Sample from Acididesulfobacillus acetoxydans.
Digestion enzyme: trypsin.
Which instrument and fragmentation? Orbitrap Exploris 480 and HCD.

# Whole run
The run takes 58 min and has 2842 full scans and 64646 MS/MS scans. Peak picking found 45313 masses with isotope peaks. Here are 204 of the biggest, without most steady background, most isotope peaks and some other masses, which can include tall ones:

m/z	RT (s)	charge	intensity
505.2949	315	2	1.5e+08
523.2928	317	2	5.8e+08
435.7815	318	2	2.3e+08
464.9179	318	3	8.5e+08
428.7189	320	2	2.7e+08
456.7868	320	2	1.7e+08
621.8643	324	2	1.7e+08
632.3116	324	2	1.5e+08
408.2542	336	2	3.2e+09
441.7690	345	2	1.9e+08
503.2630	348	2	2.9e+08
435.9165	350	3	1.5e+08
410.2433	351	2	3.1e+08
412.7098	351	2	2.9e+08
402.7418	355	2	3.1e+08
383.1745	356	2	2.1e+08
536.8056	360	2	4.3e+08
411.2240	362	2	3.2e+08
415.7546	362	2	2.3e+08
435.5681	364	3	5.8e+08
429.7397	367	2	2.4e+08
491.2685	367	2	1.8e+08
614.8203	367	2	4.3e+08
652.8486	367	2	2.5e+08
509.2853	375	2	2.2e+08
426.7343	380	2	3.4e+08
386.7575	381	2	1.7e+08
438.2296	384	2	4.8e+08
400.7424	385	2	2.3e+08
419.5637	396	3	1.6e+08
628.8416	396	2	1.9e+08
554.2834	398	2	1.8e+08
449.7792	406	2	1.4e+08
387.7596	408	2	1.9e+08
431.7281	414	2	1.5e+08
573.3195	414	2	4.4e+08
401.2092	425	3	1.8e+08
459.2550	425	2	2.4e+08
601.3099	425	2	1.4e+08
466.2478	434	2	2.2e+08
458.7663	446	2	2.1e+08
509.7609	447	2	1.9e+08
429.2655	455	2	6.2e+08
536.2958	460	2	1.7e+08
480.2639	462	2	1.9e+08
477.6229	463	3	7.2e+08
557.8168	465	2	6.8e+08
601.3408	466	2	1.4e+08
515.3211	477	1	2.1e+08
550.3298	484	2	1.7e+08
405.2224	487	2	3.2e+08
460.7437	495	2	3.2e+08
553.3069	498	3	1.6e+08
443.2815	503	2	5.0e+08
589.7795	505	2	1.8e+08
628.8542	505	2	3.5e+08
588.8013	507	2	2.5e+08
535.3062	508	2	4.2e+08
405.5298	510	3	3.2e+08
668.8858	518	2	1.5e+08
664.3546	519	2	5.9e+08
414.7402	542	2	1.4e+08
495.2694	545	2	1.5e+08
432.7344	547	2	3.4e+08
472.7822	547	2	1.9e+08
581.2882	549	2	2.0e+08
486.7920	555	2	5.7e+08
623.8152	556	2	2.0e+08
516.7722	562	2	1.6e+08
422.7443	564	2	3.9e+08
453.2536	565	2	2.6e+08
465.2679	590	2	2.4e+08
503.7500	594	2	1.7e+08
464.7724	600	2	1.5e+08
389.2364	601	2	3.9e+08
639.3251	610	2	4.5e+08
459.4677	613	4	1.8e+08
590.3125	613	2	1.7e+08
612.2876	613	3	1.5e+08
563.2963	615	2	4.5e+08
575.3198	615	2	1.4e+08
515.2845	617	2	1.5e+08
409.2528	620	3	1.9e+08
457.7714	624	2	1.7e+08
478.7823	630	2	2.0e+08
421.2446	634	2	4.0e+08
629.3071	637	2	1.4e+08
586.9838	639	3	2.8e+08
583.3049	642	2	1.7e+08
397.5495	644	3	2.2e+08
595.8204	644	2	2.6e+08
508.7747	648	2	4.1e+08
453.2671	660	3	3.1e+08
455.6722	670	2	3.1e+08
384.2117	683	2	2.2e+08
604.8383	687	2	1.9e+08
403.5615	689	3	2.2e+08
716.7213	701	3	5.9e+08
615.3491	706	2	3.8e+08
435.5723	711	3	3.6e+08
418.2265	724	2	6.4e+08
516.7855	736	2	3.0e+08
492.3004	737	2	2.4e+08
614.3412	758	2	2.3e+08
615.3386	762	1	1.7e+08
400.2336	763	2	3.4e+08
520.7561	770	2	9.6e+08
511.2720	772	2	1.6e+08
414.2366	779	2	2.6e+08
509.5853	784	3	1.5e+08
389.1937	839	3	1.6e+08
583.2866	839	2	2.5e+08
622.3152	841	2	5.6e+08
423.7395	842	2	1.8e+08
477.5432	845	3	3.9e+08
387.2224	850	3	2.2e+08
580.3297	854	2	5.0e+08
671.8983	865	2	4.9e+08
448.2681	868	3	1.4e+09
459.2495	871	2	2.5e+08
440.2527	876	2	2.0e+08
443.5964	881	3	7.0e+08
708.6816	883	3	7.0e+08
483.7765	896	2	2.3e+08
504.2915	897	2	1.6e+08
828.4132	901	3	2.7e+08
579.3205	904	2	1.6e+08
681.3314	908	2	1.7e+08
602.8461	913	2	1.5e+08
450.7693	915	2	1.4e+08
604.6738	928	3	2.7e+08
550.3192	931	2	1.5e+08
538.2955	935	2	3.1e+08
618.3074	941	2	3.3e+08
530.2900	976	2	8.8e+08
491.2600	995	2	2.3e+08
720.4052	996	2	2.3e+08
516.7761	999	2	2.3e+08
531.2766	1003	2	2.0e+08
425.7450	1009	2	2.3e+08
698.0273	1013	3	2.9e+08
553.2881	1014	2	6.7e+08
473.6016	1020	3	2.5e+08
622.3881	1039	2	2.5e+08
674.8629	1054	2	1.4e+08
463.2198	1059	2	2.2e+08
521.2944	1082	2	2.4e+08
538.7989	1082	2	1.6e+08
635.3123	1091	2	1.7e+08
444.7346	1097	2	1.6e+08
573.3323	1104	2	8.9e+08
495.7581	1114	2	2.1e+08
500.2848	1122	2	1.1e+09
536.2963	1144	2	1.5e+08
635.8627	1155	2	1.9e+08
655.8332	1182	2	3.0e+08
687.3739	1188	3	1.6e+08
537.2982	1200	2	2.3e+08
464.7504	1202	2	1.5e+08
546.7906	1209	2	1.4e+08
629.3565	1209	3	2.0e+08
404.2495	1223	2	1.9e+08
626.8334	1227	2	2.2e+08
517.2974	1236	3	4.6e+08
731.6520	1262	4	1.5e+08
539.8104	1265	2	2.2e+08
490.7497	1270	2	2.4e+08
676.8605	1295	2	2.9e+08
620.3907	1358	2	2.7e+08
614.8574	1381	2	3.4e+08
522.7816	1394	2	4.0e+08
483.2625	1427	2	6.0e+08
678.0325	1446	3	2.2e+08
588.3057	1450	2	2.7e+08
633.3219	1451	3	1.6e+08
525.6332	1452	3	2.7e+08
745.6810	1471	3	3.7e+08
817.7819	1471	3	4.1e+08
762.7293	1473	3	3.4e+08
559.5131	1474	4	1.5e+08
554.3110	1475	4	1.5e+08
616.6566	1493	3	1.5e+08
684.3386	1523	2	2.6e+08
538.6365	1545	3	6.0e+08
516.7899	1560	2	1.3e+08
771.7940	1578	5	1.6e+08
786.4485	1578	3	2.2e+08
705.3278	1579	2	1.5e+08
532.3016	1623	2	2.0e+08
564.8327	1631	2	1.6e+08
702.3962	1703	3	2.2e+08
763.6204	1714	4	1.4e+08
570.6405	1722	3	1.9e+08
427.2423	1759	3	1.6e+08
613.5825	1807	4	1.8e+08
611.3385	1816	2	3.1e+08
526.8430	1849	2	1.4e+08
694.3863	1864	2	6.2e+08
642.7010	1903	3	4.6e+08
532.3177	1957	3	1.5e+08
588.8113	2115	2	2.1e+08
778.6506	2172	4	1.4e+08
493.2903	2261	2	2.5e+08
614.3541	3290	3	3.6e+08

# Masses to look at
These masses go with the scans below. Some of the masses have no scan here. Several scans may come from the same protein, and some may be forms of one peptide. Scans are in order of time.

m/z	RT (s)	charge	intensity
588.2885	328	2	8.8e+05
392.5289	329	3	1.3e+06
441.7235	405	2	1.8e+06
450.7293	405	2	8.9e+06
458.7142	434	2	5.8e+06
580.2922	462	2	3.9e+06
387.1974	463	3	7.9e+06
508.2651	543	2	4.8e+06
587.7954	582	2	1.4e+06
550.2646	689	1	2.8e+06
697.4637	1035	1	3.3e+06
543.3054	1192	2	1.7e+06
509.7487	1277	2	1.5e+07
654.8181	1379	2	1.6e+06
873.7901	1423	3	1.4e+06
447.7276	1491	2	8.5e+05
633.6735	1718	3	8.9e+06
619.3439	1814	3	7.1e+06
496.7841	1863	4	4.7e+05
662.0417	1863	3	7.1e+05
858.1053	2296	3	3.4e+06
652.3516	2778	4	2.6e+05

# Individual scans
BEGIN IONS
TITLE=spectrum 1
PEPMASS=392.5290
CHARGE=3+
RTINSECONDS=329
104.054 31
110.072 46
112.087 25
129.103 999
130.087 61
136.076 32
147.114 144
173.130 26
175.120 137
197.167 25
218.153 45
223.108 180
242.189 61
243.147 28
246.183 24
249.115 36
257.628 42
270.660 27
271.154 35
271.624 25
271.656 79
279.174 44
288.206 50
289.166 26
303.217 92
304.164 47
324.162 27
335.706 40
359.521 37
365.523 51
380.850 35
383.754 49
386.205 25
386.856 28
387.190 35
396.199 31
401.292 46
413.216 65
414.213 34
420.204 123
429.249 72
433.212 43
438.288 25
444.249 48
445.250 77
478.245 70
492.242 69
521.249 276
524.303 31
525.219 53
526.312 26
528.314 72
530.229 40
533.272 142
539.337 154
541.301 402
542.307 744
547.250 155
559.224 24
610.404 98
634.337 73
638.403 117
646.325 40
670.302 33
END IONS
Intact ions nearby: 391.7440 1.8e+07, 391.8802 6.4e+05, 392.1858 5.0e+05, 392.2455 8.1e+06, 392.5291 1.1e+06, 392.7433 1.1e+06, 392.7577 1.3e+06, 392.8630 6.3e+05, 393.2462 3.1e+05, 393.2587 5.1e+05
Ions assigned:
521.25,y4
175.12,y1
420.20,y3
634.34,y5
478.25,b4-CH4SO
525.22,b4-NH3
110.07,Imm-H
271.15,y2-H2O
387.19,prec-NH3^3 13C
104.05,Imm-M
386.86,prec-NH3^3
289.17,y2
271.62,b4^2
386.21,y6^2
112.09,Imm-R-NH3
Candidates, best first:
1. KM[+15.9949]EHLTMNR (confidence 90%)
From: Uncharacterized protein (DEACI_0353, A0A8S0W4J8)

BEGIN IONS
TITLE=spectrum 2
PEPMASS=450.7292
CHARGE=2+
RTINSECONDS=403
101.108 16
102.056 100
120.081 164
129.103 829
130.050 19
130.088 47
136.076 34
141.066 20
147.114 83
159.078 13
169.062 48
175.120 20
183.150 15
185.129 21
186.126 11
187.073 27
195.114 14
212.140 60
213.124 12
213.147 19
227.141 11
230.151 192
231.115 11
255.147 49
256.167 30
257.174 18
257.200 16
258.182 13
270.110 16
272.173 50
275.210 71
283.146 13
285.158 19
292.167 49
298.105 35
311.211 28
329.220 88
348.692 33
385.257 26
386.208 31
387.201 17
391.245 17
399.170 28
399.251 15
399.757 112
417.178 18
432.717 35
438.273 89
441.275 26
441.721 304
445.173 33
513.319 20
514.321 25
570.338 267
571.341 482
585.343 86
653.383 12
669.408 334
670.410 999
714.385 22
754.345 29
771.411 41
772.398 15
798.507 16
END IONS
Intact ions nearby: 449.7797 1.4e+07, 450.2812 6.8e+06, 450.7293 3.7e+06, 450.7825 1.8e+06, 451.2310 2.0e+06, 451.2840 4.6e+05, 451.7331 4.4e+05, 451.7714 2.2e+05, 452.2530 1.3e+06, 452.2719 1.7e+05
Ions assigned:
129.10,y1-H2O
441.72,prec-H2O^2
120.08,Imm-F
102.06,a1
438.27,y3
585.34,y4
147.11,y1
275.21,y2
169.06,b2-H2O
130.09,y1-NH3
771.41,y6
298.11,b3-H2O
136.08,Imm-Y
445.17,b4-H2O
348.69,y5-H2O^2
386.21,y6^2
754.35,b6
187.07,b2
714.39,y5
257.20,y2-H2O
101.11,Imm-K
258.18,y2-NH3
159.08,a2
Candidates, best first:
1. EGEFYKK (confidence 99%)
From: Uncharacterized ArCR, COG2043 (DEACI_0882, A0A8S0X3M8)
Likely interfering peptide: TKVGQIPR [z=2] - y1 175.12, b2 230.15, y2 272.17, b3 329.22, y3 385.26, y4 513.32, y5 570.34, y6 669.41

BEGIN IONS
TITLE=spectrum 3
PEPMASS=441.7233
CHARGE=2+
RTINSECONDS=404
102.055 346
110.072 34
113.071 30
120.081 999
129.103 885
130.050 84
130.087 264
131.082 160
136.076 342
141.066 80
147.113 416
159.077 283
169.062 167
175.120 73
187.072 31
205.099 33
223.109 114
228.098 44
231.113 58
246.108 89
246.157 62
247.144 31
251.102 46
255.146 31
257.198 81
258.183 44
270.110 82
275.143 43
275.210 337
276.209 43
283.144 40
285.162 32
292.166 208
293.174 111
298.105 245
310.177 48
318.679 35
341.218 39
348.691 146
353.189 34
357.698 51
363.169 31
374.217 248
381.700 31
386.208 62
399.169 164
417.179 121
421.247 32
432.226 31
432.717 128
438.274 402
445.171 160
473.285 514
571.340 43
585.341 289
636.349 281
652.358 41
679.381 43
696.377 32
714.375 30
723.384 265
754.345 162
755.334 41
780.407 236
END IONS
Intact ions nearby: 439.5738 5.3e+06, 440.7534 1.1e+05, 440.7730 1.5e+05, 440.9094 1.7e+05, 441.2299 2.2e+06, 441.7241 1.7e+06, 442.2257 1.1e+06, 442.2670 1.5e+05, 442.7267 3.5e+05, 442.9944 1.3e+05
Ions assigned: -
Candidates, best first: no peptide assigned

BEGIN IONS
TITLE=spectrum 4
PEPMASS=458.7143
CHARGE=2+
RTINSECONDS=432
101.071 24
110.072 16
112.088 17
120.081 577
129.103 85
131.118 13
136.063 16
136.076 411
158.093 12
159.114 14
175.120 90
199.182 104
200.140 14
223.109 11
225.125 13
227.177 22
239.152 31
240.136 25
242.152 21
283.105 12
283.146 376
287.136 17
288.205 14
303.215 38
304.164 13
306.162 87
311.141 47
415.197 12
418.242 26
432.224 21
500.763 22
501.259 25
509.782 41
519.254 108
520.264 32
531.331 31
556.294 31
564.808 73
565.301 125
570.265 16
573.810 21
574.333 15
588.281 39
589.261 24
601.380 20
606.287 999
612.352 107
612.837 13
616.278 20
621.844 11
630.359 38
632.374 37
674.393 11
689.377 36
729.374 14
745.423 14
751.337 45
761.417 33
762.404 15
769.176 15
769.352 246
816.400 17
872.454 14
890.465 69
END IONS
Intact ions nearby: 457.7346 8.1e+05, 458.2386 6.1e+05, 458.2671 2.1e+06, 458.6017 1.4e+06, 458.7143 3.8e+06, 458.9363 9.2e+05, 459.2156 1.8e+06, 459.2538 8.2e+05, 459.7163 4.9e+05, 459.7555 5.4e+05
Ions assigned:
606.29,y5
120.08,Imm-F
136.08,Imm-Y
283.15,a2
769.35,y6
519.25,y4
175.12,y1
311.14,b2
751.34,y6-H2O
588.28,y5-H2O
589.26,y5-NH3
101.07,Imm-Q
432.22,y3
287.14,y2-NH3
112.09,Imm-R-NH3
304.16,y2
415.20,y3-NH3
158.09,y1-NH3
Candidates, best first:
1. FYSSQER (confidence 99%)
From: Uncharacterized protein (DEACI_0353, A0A8S0W4J8)
Likely interfering peptide: LLQKEETLDRK [z=3] - b2 227.18, y2 303.22, y3 418.24, y4 531.33, y5 632.37, y6 761.42, y7 890.47

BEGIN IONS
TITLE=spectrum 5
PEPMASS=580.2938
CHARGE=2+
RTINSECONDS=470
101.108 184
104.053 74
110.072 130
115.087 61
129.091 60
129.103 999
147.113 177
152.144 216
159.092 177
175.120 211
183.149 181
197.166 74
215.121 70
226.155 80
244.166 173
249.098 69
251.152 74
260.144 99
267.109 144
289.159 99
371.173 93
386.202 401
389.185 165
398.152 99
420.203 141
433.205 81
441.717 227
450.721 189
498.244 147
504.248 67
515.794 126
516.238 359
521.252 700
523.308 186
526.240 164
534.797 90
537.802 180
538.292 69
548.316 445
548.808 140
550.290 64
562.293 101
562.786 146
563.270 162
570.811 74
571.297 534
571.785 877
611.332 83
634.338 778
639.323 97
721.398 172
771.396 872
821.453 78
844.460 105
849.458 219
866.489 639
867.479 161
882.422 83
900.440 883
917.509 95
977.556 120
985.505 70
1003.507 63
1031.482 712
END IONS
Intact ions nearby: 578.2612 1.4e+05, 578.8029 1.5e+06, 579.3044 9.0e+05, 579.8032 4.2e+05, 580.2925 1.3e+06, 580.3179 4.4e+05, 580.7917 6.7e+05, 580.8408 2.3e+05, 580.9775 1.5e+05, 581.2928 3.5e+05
Relative to scan 1, this peptide measures about 15.99 Da lighter. Shared peaks include that scan's y1, y2, y3, y4, y5 and y6^2.
Ions assigned:
900.44,y7
571.79,prec-NH3^2
771.40,y6
634.34,y5
1031.48,y8
521.25,y4
386.20,y6^2
516.24,y8^2
441.72,y7-H2O^2
175.12,y1
450.72,y7^2
101.11,a1
389.19,b3
526.24,b4
267.11,EH internal
420.20,y3
110.07,Imm-H
289.16,y2
398.15,MEH internal
260.14,b2
639.32,b5
371.17,b3-H2O
611.33,a5
882.42,y7-H2O
104.05,Imm-M
251.15,HL internal
249.10,EH-H2O internal
Candidates, best first:
1. KMEHLTMNR (confidence 99%)
From: Uncharacterized protein (DEACI_0353, A0A8S0W4J8)

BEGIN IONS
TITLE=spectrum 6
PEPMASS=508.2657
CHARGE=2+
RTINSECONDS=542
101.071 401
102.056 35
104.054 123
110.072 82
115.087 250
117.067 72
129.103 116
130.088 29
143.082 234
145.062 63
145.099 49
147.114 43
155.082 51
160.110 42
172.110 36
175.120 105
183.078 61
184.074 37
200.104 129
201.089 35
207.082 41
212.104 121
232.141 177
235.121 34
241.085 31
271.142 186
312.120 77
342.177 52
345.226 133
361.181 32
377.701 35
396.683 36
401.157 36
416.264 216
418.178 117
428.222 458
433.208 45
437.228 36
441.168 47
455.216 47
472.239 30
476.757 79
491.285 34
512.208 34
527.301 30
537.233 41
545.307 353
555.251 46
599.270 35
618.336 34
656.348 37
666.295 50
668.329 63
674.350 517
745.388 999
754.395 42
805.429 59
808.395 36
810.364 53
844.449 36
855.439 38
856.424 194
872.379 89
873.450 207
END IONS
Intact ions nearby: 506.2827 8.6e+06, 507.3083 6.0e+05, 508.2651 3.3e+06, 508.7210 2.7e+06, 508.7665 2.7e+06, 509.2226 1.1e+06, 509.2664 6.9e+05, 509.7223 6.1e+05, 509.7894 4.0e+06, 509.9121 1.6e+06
Ions assigned:
745.39,y7
674.35,y6
428.22,y8-H2O^2
101.07,Imm-Q
545.31,y5
115.09,a2
143.08,b2
416.26,y4
873.45,y8
856.42,y8-NH3
271.14,b3
232.14,y2
345.23,y3
200.10,AQ internal
175.12,y1
183.08,AE-H2O internal
342.18,b4
855.44,y8-H2O
172.11,AQ-CO internal
437.23,y8^2
102.06,Imm-E
201.09,AE internal
527.30,y5-H2O
Candidates, best first:
1. AAQAEEALGR (confidence 99%)
From: GDP-mannose 4,6 dehydratase (DEACI_0555, A0A8S0VW22)

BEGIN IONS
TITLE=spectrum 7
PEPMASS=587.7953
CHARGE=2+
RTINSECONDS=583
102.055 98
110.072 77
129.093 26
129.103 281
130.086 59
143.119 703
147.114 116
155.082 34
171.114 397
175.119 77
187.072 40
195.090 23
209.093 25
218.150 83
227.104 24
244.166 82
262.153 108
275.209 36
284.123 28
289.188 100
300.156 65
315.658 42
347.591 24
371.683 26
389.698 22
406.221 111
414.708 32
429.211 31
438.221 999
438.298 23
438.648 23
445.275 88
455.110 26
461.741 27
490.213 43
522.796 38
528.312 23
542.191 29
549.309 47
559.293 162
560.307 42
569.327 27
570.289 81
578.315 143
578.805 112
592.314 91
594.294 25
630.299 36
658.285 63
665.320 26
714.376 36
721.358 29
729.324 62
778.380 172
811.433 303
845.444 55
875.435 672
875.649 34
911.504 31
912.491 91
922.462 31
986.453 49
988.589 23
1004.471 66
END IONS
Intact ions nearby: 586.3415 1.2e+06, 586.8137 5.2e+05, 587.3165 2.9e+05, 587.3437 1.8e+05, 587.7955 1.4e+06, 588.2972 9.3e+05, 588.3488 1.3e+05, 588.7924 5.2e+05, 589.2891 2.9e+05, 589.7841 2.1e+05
Ions assigned:
438.22,y9^2
143.12,a2
875.44,y9
171.11,b2
811.43,y9-CH4SO
129.10,y1-H2O
778.38,y8
147.11,y1
406.22,y9-CH4SO^2
289.19,y3
102.06,Imm-E
592.31,y6
445.28,y5
218.15,y2
1004.47,y10
300.16,b3
130.09,y1-NH3
986.45,y10-H2O
187.07,GE internal
155.08,PG internal
429.21,y9-H2O^2
721.36,y7
284.12,EPG internal
209.09,EP-H2O internal
227.10,EP internal
389.70,y8^2
Candidates, best first:
1. GIEPGEM[+15.9949]GVAAK (confidence 99%)
From: Uncharacterized protein (DEACI_0353, A0A8S0W4J8)

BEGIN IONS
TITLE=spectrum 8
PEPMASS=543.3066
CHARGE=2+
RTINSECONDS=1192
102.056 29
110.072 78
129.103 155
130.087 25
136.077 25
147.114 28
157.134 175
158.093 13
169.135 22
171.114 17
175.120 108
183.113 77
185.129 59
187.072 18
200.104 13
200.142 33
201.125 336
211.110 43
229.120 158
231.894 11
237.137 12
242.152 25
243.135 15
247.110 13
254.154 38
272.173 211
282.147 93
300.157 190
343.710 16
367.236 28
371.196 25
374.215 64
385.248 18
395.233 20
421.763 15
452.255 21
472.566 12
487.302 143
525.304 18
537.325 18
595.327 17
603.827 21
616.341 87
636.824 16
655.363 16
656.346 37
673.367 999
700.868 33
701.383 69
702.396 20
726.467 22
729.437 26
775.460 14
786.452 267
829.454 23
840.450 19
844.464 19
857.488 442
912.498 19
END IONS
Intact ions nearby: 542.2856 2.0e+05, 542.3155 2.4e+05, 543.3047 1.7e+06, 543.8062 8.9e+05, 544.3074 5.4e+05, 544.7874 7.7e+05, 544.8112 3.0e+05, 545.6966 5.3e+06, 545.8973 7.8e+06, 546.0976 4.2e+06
Ions assigned:
673.37,y6
857.49,y8
201.13,a2
786.45,y7
300.16,b3
157.13,AI-CO internal
229.12,b2
487.30,y4
175.12,y1
282.15,b3-H2O
616.34,y5
374.22,y3
185.13,AI internal
211.11,b2-H2O
656.35,y6-NH3
102.06,a1
371.20,AIGE internal
242.15,AIG internal
452.26,b5-H2O
395.23,b4-H2O
187.07,GE internal
171.11,VA internal
655.36,y6-H2O
243.14,EL internal
200.10,AQ internal
158.09,y1-NH3
Candidates, best first:
1. EVAIGELAQR (confidence 99%)
From: GDP-mannose 4,6 dehydratase (DEACI_0555, A0A8S0VW22)

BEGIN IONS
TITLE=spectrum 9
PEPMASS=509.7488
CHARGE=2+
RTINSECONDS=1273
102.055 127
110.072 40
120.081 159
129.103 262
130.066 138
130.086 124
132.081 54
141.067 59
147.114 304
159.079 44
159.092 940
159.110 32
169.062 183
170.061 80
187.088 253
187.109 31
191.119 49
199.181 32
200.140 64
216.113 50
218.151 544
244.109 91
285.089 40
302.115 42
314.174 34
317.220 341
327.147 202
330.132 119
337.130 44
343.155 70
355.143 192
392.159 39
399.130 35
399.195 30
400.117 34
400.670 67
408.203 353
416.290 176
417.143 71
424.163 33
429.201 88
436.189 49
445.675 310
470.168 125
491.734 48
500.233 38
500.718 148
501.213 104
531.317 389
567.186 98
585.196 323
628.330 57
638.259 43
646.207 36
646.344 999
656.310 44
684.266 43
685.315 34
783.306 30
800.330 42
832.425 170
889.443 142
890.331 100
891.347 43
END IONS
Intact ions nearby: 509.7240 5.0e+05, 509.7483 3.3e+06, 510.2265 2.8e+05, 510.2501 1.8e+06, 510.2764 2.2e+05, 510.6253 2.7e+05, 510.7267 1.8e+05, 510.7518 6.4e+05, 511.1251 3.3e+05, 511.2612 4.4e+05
Ions assigned:
646.34,y6
159.09,Imm-W
218.15,y2
531.32,y5
408.20,y7-NH3^2
317.22,y3
585.20,b5-H2O
147.11,y1
129.10,y1-H2O
355.14,b3-H2O
169.06,b2-H2O
416.29,y4
832.43,y7
889.44,y8
102.06,a1
470.17,b4-H2O
130.09,y1-NH3
330.13,DDV internal
244.11,GW internal
429.20,DDVV internal
417.14,WDD internal
200.14,y2-H2O
628.33,y6-H2O
216.11,GW-CO internal
159.08,a2
684.27,b6-H2O
302.12,WD internal
314.17,DVV internal
Candidates, best first:
1. EGWDDVVAK (confidence 99%)
From: Glycine zipper (DEACI_1044, A0A8S0WWR1)

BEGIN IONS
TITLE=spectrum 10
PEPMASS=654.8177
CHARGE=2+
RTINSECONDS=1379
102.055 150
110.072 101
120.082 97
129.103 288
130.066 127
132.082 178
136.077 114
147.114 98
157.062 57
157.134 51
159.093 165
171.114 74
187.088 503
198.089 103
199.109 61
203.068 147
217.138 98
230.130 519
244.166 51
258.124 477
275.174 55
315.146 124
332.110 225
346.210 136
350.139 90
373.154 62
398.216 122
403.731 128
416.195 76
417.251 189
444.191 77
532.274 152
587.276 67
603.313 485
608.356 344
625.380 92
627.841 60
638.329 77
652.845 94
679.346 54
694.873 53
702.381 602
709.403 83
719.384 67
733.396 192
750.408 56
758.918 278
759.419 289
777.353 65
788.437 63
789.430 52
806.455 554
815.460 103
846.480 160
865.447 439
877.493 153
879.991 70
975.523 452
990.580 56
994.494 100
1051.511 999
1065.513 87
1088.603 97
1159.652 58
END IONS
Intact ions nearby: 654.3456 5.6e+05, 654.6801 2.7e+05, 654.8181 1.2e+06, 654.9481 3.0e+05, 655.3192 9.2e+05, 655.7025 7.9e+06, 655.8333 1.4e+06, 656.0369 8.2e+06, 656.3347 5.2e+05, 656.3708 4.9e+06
Ions assigned:
1051.51,y10
702.38,y7
230.13,a2
603.31,y6
258.12,b2
865.45,y8
129.10,y1-H2O
417.25,y4
159.09,Imm-W
532.27,y5
102.06,Imm-E
346.21,y3
315.15,b3
136.08,Imm-Y
994.49,y9
147.11,y1
350.14,GEY internal
444.19,b4
416.20,a4
171.11,VA internal
777.35,b7
373.15,WGE internal
275.17,y2
Candidates, best first:
1. AWGEYVADAAQK (confidence 99%)
From: Uncharacterized protein (DEACI_2859, A0A8S0XC92)
Likely interfering peptide: KIFSQELEIAPTPLHNK [z=3] - y3 398.22, y5 608.36, y6 709.40, b6 733.40, y7 806.46, b7 846.48, y8 877.49, b8 975.52, y9 990.58, b9 1088.60

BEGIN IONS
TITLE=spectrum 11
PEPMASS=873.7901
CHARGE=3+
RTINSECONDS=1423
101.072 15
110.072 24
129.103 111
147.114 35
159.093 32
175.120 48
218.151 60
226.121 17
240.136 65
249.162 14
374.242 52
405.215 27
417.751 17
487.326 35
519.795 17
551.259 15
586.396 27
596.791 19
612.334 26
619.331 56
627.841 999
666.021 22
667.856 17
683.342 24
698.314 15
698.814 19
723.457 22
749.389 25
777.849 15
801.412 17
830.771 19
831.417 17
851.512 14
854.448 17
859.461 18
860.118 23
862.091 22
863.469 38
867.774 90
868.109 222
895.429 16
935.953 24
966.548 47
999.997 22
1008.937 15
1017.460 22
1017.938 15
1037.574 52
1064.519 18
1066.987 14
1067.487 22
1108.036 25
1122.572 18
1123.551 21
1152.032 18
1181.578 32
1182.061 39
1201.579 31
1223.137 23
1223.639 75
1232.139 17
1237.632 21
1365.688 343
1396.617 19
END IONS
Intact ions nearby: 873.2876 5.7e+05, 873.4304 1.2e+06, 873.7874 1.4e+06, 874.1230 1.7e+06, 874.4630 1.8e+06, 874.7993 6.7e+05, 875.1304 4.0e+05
Ions assigned: -
Candidates, best first: unidentified
Seems to contain ions of: EKFSEKNESGMQWADQHVIGVAK [z=3] - y1 147.11, y2 218.15, y4 374.24, b3 405.22, y5 487.33, y6 586.40, y8 851.51, y10 1037.57

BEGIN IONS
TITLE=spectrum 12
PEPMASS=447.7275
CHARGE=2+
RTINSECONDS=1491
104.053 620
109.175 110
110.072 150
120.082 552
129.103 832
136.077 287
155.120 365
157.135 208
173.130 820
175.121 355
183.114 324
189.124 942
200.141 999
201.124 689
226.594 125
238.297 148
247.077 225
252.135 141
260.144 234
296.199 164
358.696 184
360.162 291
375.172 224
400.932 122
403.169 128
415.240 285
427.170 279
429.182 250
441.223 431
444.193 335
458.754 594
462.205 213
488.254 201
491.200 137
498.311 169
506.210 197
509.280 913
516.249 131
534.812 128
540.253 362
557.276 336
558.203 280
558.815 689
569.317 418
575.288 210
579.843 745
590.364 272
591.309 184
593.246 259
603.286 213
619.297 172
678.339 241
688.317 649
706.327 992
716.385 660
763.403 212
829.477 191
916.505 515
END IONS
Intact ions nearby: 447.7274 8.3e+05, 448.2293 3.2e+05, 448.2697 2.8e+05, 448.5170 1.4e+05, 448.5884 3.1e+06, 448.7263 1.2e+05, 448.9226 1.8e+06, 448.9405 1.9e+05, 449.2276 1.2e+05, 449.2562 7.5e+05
Ions assigned:
706.33,b6
189.12,y2
688.32,b6-H2O
104.05,Imm-M
360.16,DML internal
678.34,a6
260.14,b2
375.17,b3
763.40,y7
488.25,KDML internal
506.21,b4
619.30,b5
Candidates, best first:
1. MKDMLSLG (confidence 99%)
From: Uncharacterized protein (DEACI_2859, A0A8S0XC92)
Likely interfering peptide: NIVTSLFKHER [z=3] - y1 175.12, y3 441.22, y4 569.32, y5 716.39, y6 829.48, y7 916.51

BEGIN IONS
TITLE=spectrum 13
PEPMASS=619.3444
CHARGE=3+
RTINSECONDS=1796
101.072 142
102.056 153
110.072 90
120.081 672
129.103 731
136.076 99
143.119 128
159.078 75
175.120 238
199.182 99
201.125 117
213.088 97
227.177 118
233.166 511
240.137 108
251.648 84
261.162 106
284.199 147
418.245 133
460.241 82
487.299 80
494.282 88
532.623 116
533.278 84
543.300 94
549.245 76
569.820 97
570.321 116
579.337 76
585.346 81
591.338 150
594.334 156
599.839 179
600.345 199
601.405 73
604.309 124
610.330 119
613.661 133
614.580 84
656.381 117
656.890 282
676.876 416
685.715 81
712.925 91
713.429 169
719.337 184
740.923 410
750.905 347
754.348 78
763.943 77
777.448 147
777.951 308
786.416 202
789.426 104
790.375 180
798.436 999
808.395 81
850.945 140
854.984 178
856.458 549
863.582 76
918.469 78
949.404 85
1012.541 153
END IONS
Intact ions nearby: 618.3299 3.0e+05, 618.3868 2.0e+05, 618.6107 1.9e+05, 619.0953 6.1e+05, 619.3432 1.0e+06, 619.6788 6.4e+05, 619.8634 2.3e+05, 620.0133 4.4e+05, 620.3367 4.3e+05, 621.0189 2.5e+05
Ions assigned:
798.44,y13^2
120.08,Imm-F
233.17,a2
676.88,y11^2
740.92,y12^2
175.12,y1
854.98,y14^2
591.34,y4
613.66,prec-NH3^3
570.32,y14^3
532.62,y13^3
261.16,b2
789.43,y13-H2O^2
136.08,Imm-Y
569.82,y9^2
494.28,y3
533.28,b9^2
Candidates, best first:
1. FIDKDVLSFSIPYRR (confidence 99%)
From: Uncharacterized ArCR, COG2043 (DEACI_0882, A0A8S0X3M8)

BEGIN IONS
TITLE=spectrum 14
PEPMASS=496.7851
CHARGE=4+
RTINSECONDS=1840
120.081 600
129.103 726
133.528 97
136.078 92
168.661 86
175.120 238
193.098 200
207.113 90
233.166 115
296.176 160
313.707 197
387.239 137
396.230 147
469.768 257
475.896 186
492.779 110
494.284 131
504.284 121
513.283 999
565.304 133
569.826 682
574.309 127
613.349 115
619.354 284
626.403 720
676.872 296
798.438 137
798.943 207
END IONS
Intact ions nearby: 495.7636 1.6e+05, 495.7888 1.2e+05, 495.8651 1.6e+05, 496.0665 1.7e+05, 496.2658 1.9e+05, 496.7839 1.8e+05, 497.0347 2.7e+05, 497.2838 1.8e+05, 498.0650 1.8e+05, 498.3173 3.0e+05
Against scan 13, this peptide measures about 128.10 Da heavier. Recurring here: that scan's y1, y3, y9^2, y11^2 and y13^2.
Ions assigned:
513.28,y8^2
569.83,y9^2
120.08,Imm-F
676.87,y11^2
619.35,y10^2
469.77,y7^2
175.12,y1
798.94,y13^2 13C
296.18,y4^2
396.23,y6^2
798.44,y13^2
494.28,y3
574.31,y4-NH3
504.28,b4
136.08,Imm-Y
Candidates, best first:
1. KFIDKDVLSFSIPYRR (confidence 99%)
From: Uncharacterized ArCR, COG2043 (DEACI_0882, A0A8S0X3M8)

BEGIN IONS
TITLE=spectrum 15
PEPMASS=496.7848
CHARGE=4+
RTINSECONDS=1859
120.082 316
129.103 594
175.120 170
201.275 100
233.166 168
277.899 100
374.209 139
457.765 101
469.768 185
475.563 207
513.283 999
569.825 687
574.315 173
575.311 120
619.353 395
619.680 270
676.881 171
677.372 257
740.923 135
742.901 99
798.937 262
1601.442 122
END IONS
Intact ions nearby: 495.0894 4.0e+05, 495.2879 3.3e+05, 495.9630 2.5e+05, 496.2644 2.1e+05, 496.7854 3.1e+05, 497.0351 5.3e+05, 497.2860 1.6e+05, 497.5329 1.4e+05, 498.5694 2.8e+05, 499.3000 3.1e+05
The same precursor as scan 14 and at about the same time. Shared peaks include scan 14's y1, y7^2, y8^2, y9^2, y10^2 and y11^2.
Ions assigned:
513.28,y8^2
569.83,y9^2
619.35,y10^2
120.08,Imm-F
469.77,y7^2
574.32,y4-NH3
676.88,y11^2
175.12,y1
374.21,b6^2
740.92,y12^2
Candidates, best first:
1. KFIDKDVLSFSIPYRR (confidence 90%)
From: Uncharacterized ArCR, COG2043 (DEACI_0882, A0A8S0X3M8)

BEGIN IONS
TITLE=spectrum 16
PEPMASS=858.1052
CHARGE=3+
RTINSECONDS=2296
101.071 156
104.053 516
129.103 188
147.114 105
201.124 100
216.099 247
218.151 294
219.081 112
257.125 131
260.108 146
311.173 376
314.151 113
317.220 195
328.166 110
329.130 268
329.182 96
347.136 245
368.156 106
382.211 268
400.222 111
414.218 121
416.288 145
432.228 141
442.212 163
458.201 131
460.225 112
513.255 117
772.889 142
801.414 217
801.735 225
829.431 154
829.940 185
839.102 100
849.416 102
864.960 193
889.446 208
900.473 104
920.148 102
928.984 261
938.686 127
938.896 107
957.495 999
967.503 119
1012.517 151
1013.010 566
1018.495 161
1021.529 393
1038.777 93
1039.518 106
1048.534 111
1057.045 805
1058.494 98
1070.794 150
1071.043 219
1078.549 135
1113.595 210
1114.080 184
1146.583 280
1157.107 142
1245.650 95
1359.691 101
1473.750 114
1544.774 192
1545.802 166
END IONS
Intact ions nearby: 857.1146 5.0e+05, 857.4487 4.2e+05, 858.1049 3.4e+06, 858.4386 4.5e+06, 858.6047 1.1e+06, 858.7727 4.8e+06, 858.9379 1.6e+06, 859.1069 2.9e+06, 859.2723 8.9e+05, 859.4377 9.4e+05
Against scan 9, this peptide measures about 1553.81 Da heavier. Shared peaks include that scan's y1, y2, y3, y4 and y8.
Ions assigned:
957.50,y19^2
1057.05,y21^2
1013.01,y20-NH3^2
104.05,Imm-M
1021.53,y20^2
218.15,y2
1146.58,y10
329.13,b4-H2O
928.98,y18^2
347.14,b4
1113.60,y22^2
889.45,y8
317.22,y3
864.96,y16^2
1544.77,y14
129.10,y1-H2O
829.94,y15^2 13C
442.21,b5-H2O
1018.50,y9
101.07,a2
829.43,y15^2
1012.52,y20-H2O^2
260.11,b3
416.29,y4
772.89,y14^2
1157.11,y23^2
432.23,a5
257.13,AQG internal
513.26,b6-H2O
1473.75,y13
460.23,b5
219.08,MS internal
1048.53,y21-NH3^2
400.22,SLAQ internal
147.11,y1
900.47,y17^2
1359.69,y12
201.12,y2-NH3
839.10,y25^3
1245.65,y11
Candidates, best first:
1. GAMSLAQGGAALANNVKEGWDDVVAK (confidence 99%)
From: Glycine zipper (DEACI_1044, A0A8S0WWR1)

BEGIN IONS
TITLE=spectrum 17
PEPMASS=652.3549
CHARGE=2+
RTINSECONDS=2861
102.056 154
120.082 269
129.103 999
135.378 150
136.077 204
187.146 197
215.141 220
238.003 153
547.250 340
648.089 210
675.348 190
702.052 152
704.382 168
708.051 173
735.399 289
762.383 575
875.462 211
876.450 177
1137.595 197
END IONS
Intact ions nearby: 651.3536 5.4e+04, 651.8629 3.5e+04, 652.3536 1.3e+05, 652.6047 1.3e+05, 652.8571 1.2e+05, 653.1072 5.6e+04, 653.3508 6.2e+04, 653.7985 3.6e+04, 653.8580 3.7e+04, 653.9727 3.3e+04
Ions assigned: -
Candidates, best first: unknown

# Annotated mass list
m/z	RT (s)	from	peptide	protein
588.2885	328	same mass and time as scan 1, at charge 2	KM[+15.9949]EHLTMNR	Uncharacterized protein (A0A8S0W4J8)
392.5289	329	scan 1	KM[+15.9949]EHLTMNR	Uncharacterized protein (A0A8S0W4J8)
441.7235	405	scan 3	unknown	-
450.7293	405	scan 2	EGEFYKK	Uncharacterized ArCR, COG2043 (A0A8S0X3M8)
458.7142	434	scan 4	FYSSQER	Uncharacterized protein (A0A8S0W4J8)
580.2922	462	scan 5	KMEHLTMNR	Uncharacterized protein (A0A8S0W4J8)
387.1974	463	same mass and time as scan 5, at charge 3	KMEHLTMNR	Uncharacterized protein (A0A8S0W4J8)
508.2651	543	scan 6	AAQAEEALGR	GDP-mannose 4,6 dehydratase (A0A8S0VW22)
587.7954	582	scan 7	GIEPGEM[+15.9949]GVAAK	Uncharacterized protein (A0A8S0W4J8)
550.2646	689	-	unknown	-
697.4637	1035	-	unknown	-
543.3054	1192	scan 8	EVAIGELAQR	GDP-mannose 4,6 dehydratase (A0A8S0VW22)
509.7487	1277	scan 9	EGWDDVVAK	Glycine zipper (A0A8S0WWR1)
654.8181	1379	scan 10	AWGEYVADAAQK	Uncharacterized protein (A0A8S0XC92)
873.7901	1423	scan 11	unknown	-
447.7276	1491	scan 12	MKDMLSLG	Uncharacterized protein (A0A8S0XC92)
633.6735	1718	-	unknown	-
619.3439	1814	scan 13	FIDKDVLSFSIPYRR	Uncharacterized ArCR, COG2043 (A0A8S0X3M8)
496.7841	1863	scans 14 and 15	KFIDKDVLSFSIPYRR	Uncharacterized ArCR, COG2043 (A0A8S0X3M8)
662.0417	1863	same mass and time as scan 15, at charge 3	KFIDKDVLSFSIPYRR	Uncharacterized ArCR, COG2043 (A0A8S0X3M8)
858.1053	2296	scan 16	GAMSLAQGGAALANNVKEGWDDVVAK	Glycine zipper (A0A8S0WWR1)
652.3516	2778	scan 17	unknown	-

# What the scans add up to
- Scans 1, 4, 5 and 7: 3 peptides of Uncharacterized protein (DEACI_0353, A0A8S0W4J8). These scans cover residues 130-138, 183-194 and 224-230 of its 250 residues.
- Scans 2, 13, 14 and 15: 3 peptides of Uncharacterized ArCR, COG2043 (DEACI_0882, A0A8S0X3M8). These scans cover residues 91-97 and 198-213 of its 238 residues.
- Scans 6 and 8: 2 peptides of GDP-mannose 4,6 dehydratase (DEACI_0555, A0A8S0VW22). These scans cover residues 230-239 and 248-257 of its 329 residues.
- Scans 9 and 16: 2 peptides of Glycine zipper (DEACI_1044, A0A8S0WWR1). These scans cover residues 44-69 of its 136 residues.
- Scans 10 and 12: 2 peptides of Uncharacterized protein (DEACI_2859, A0A8S0XC92). These scans cover residues 106-117 and 147-154 of its 154 residues.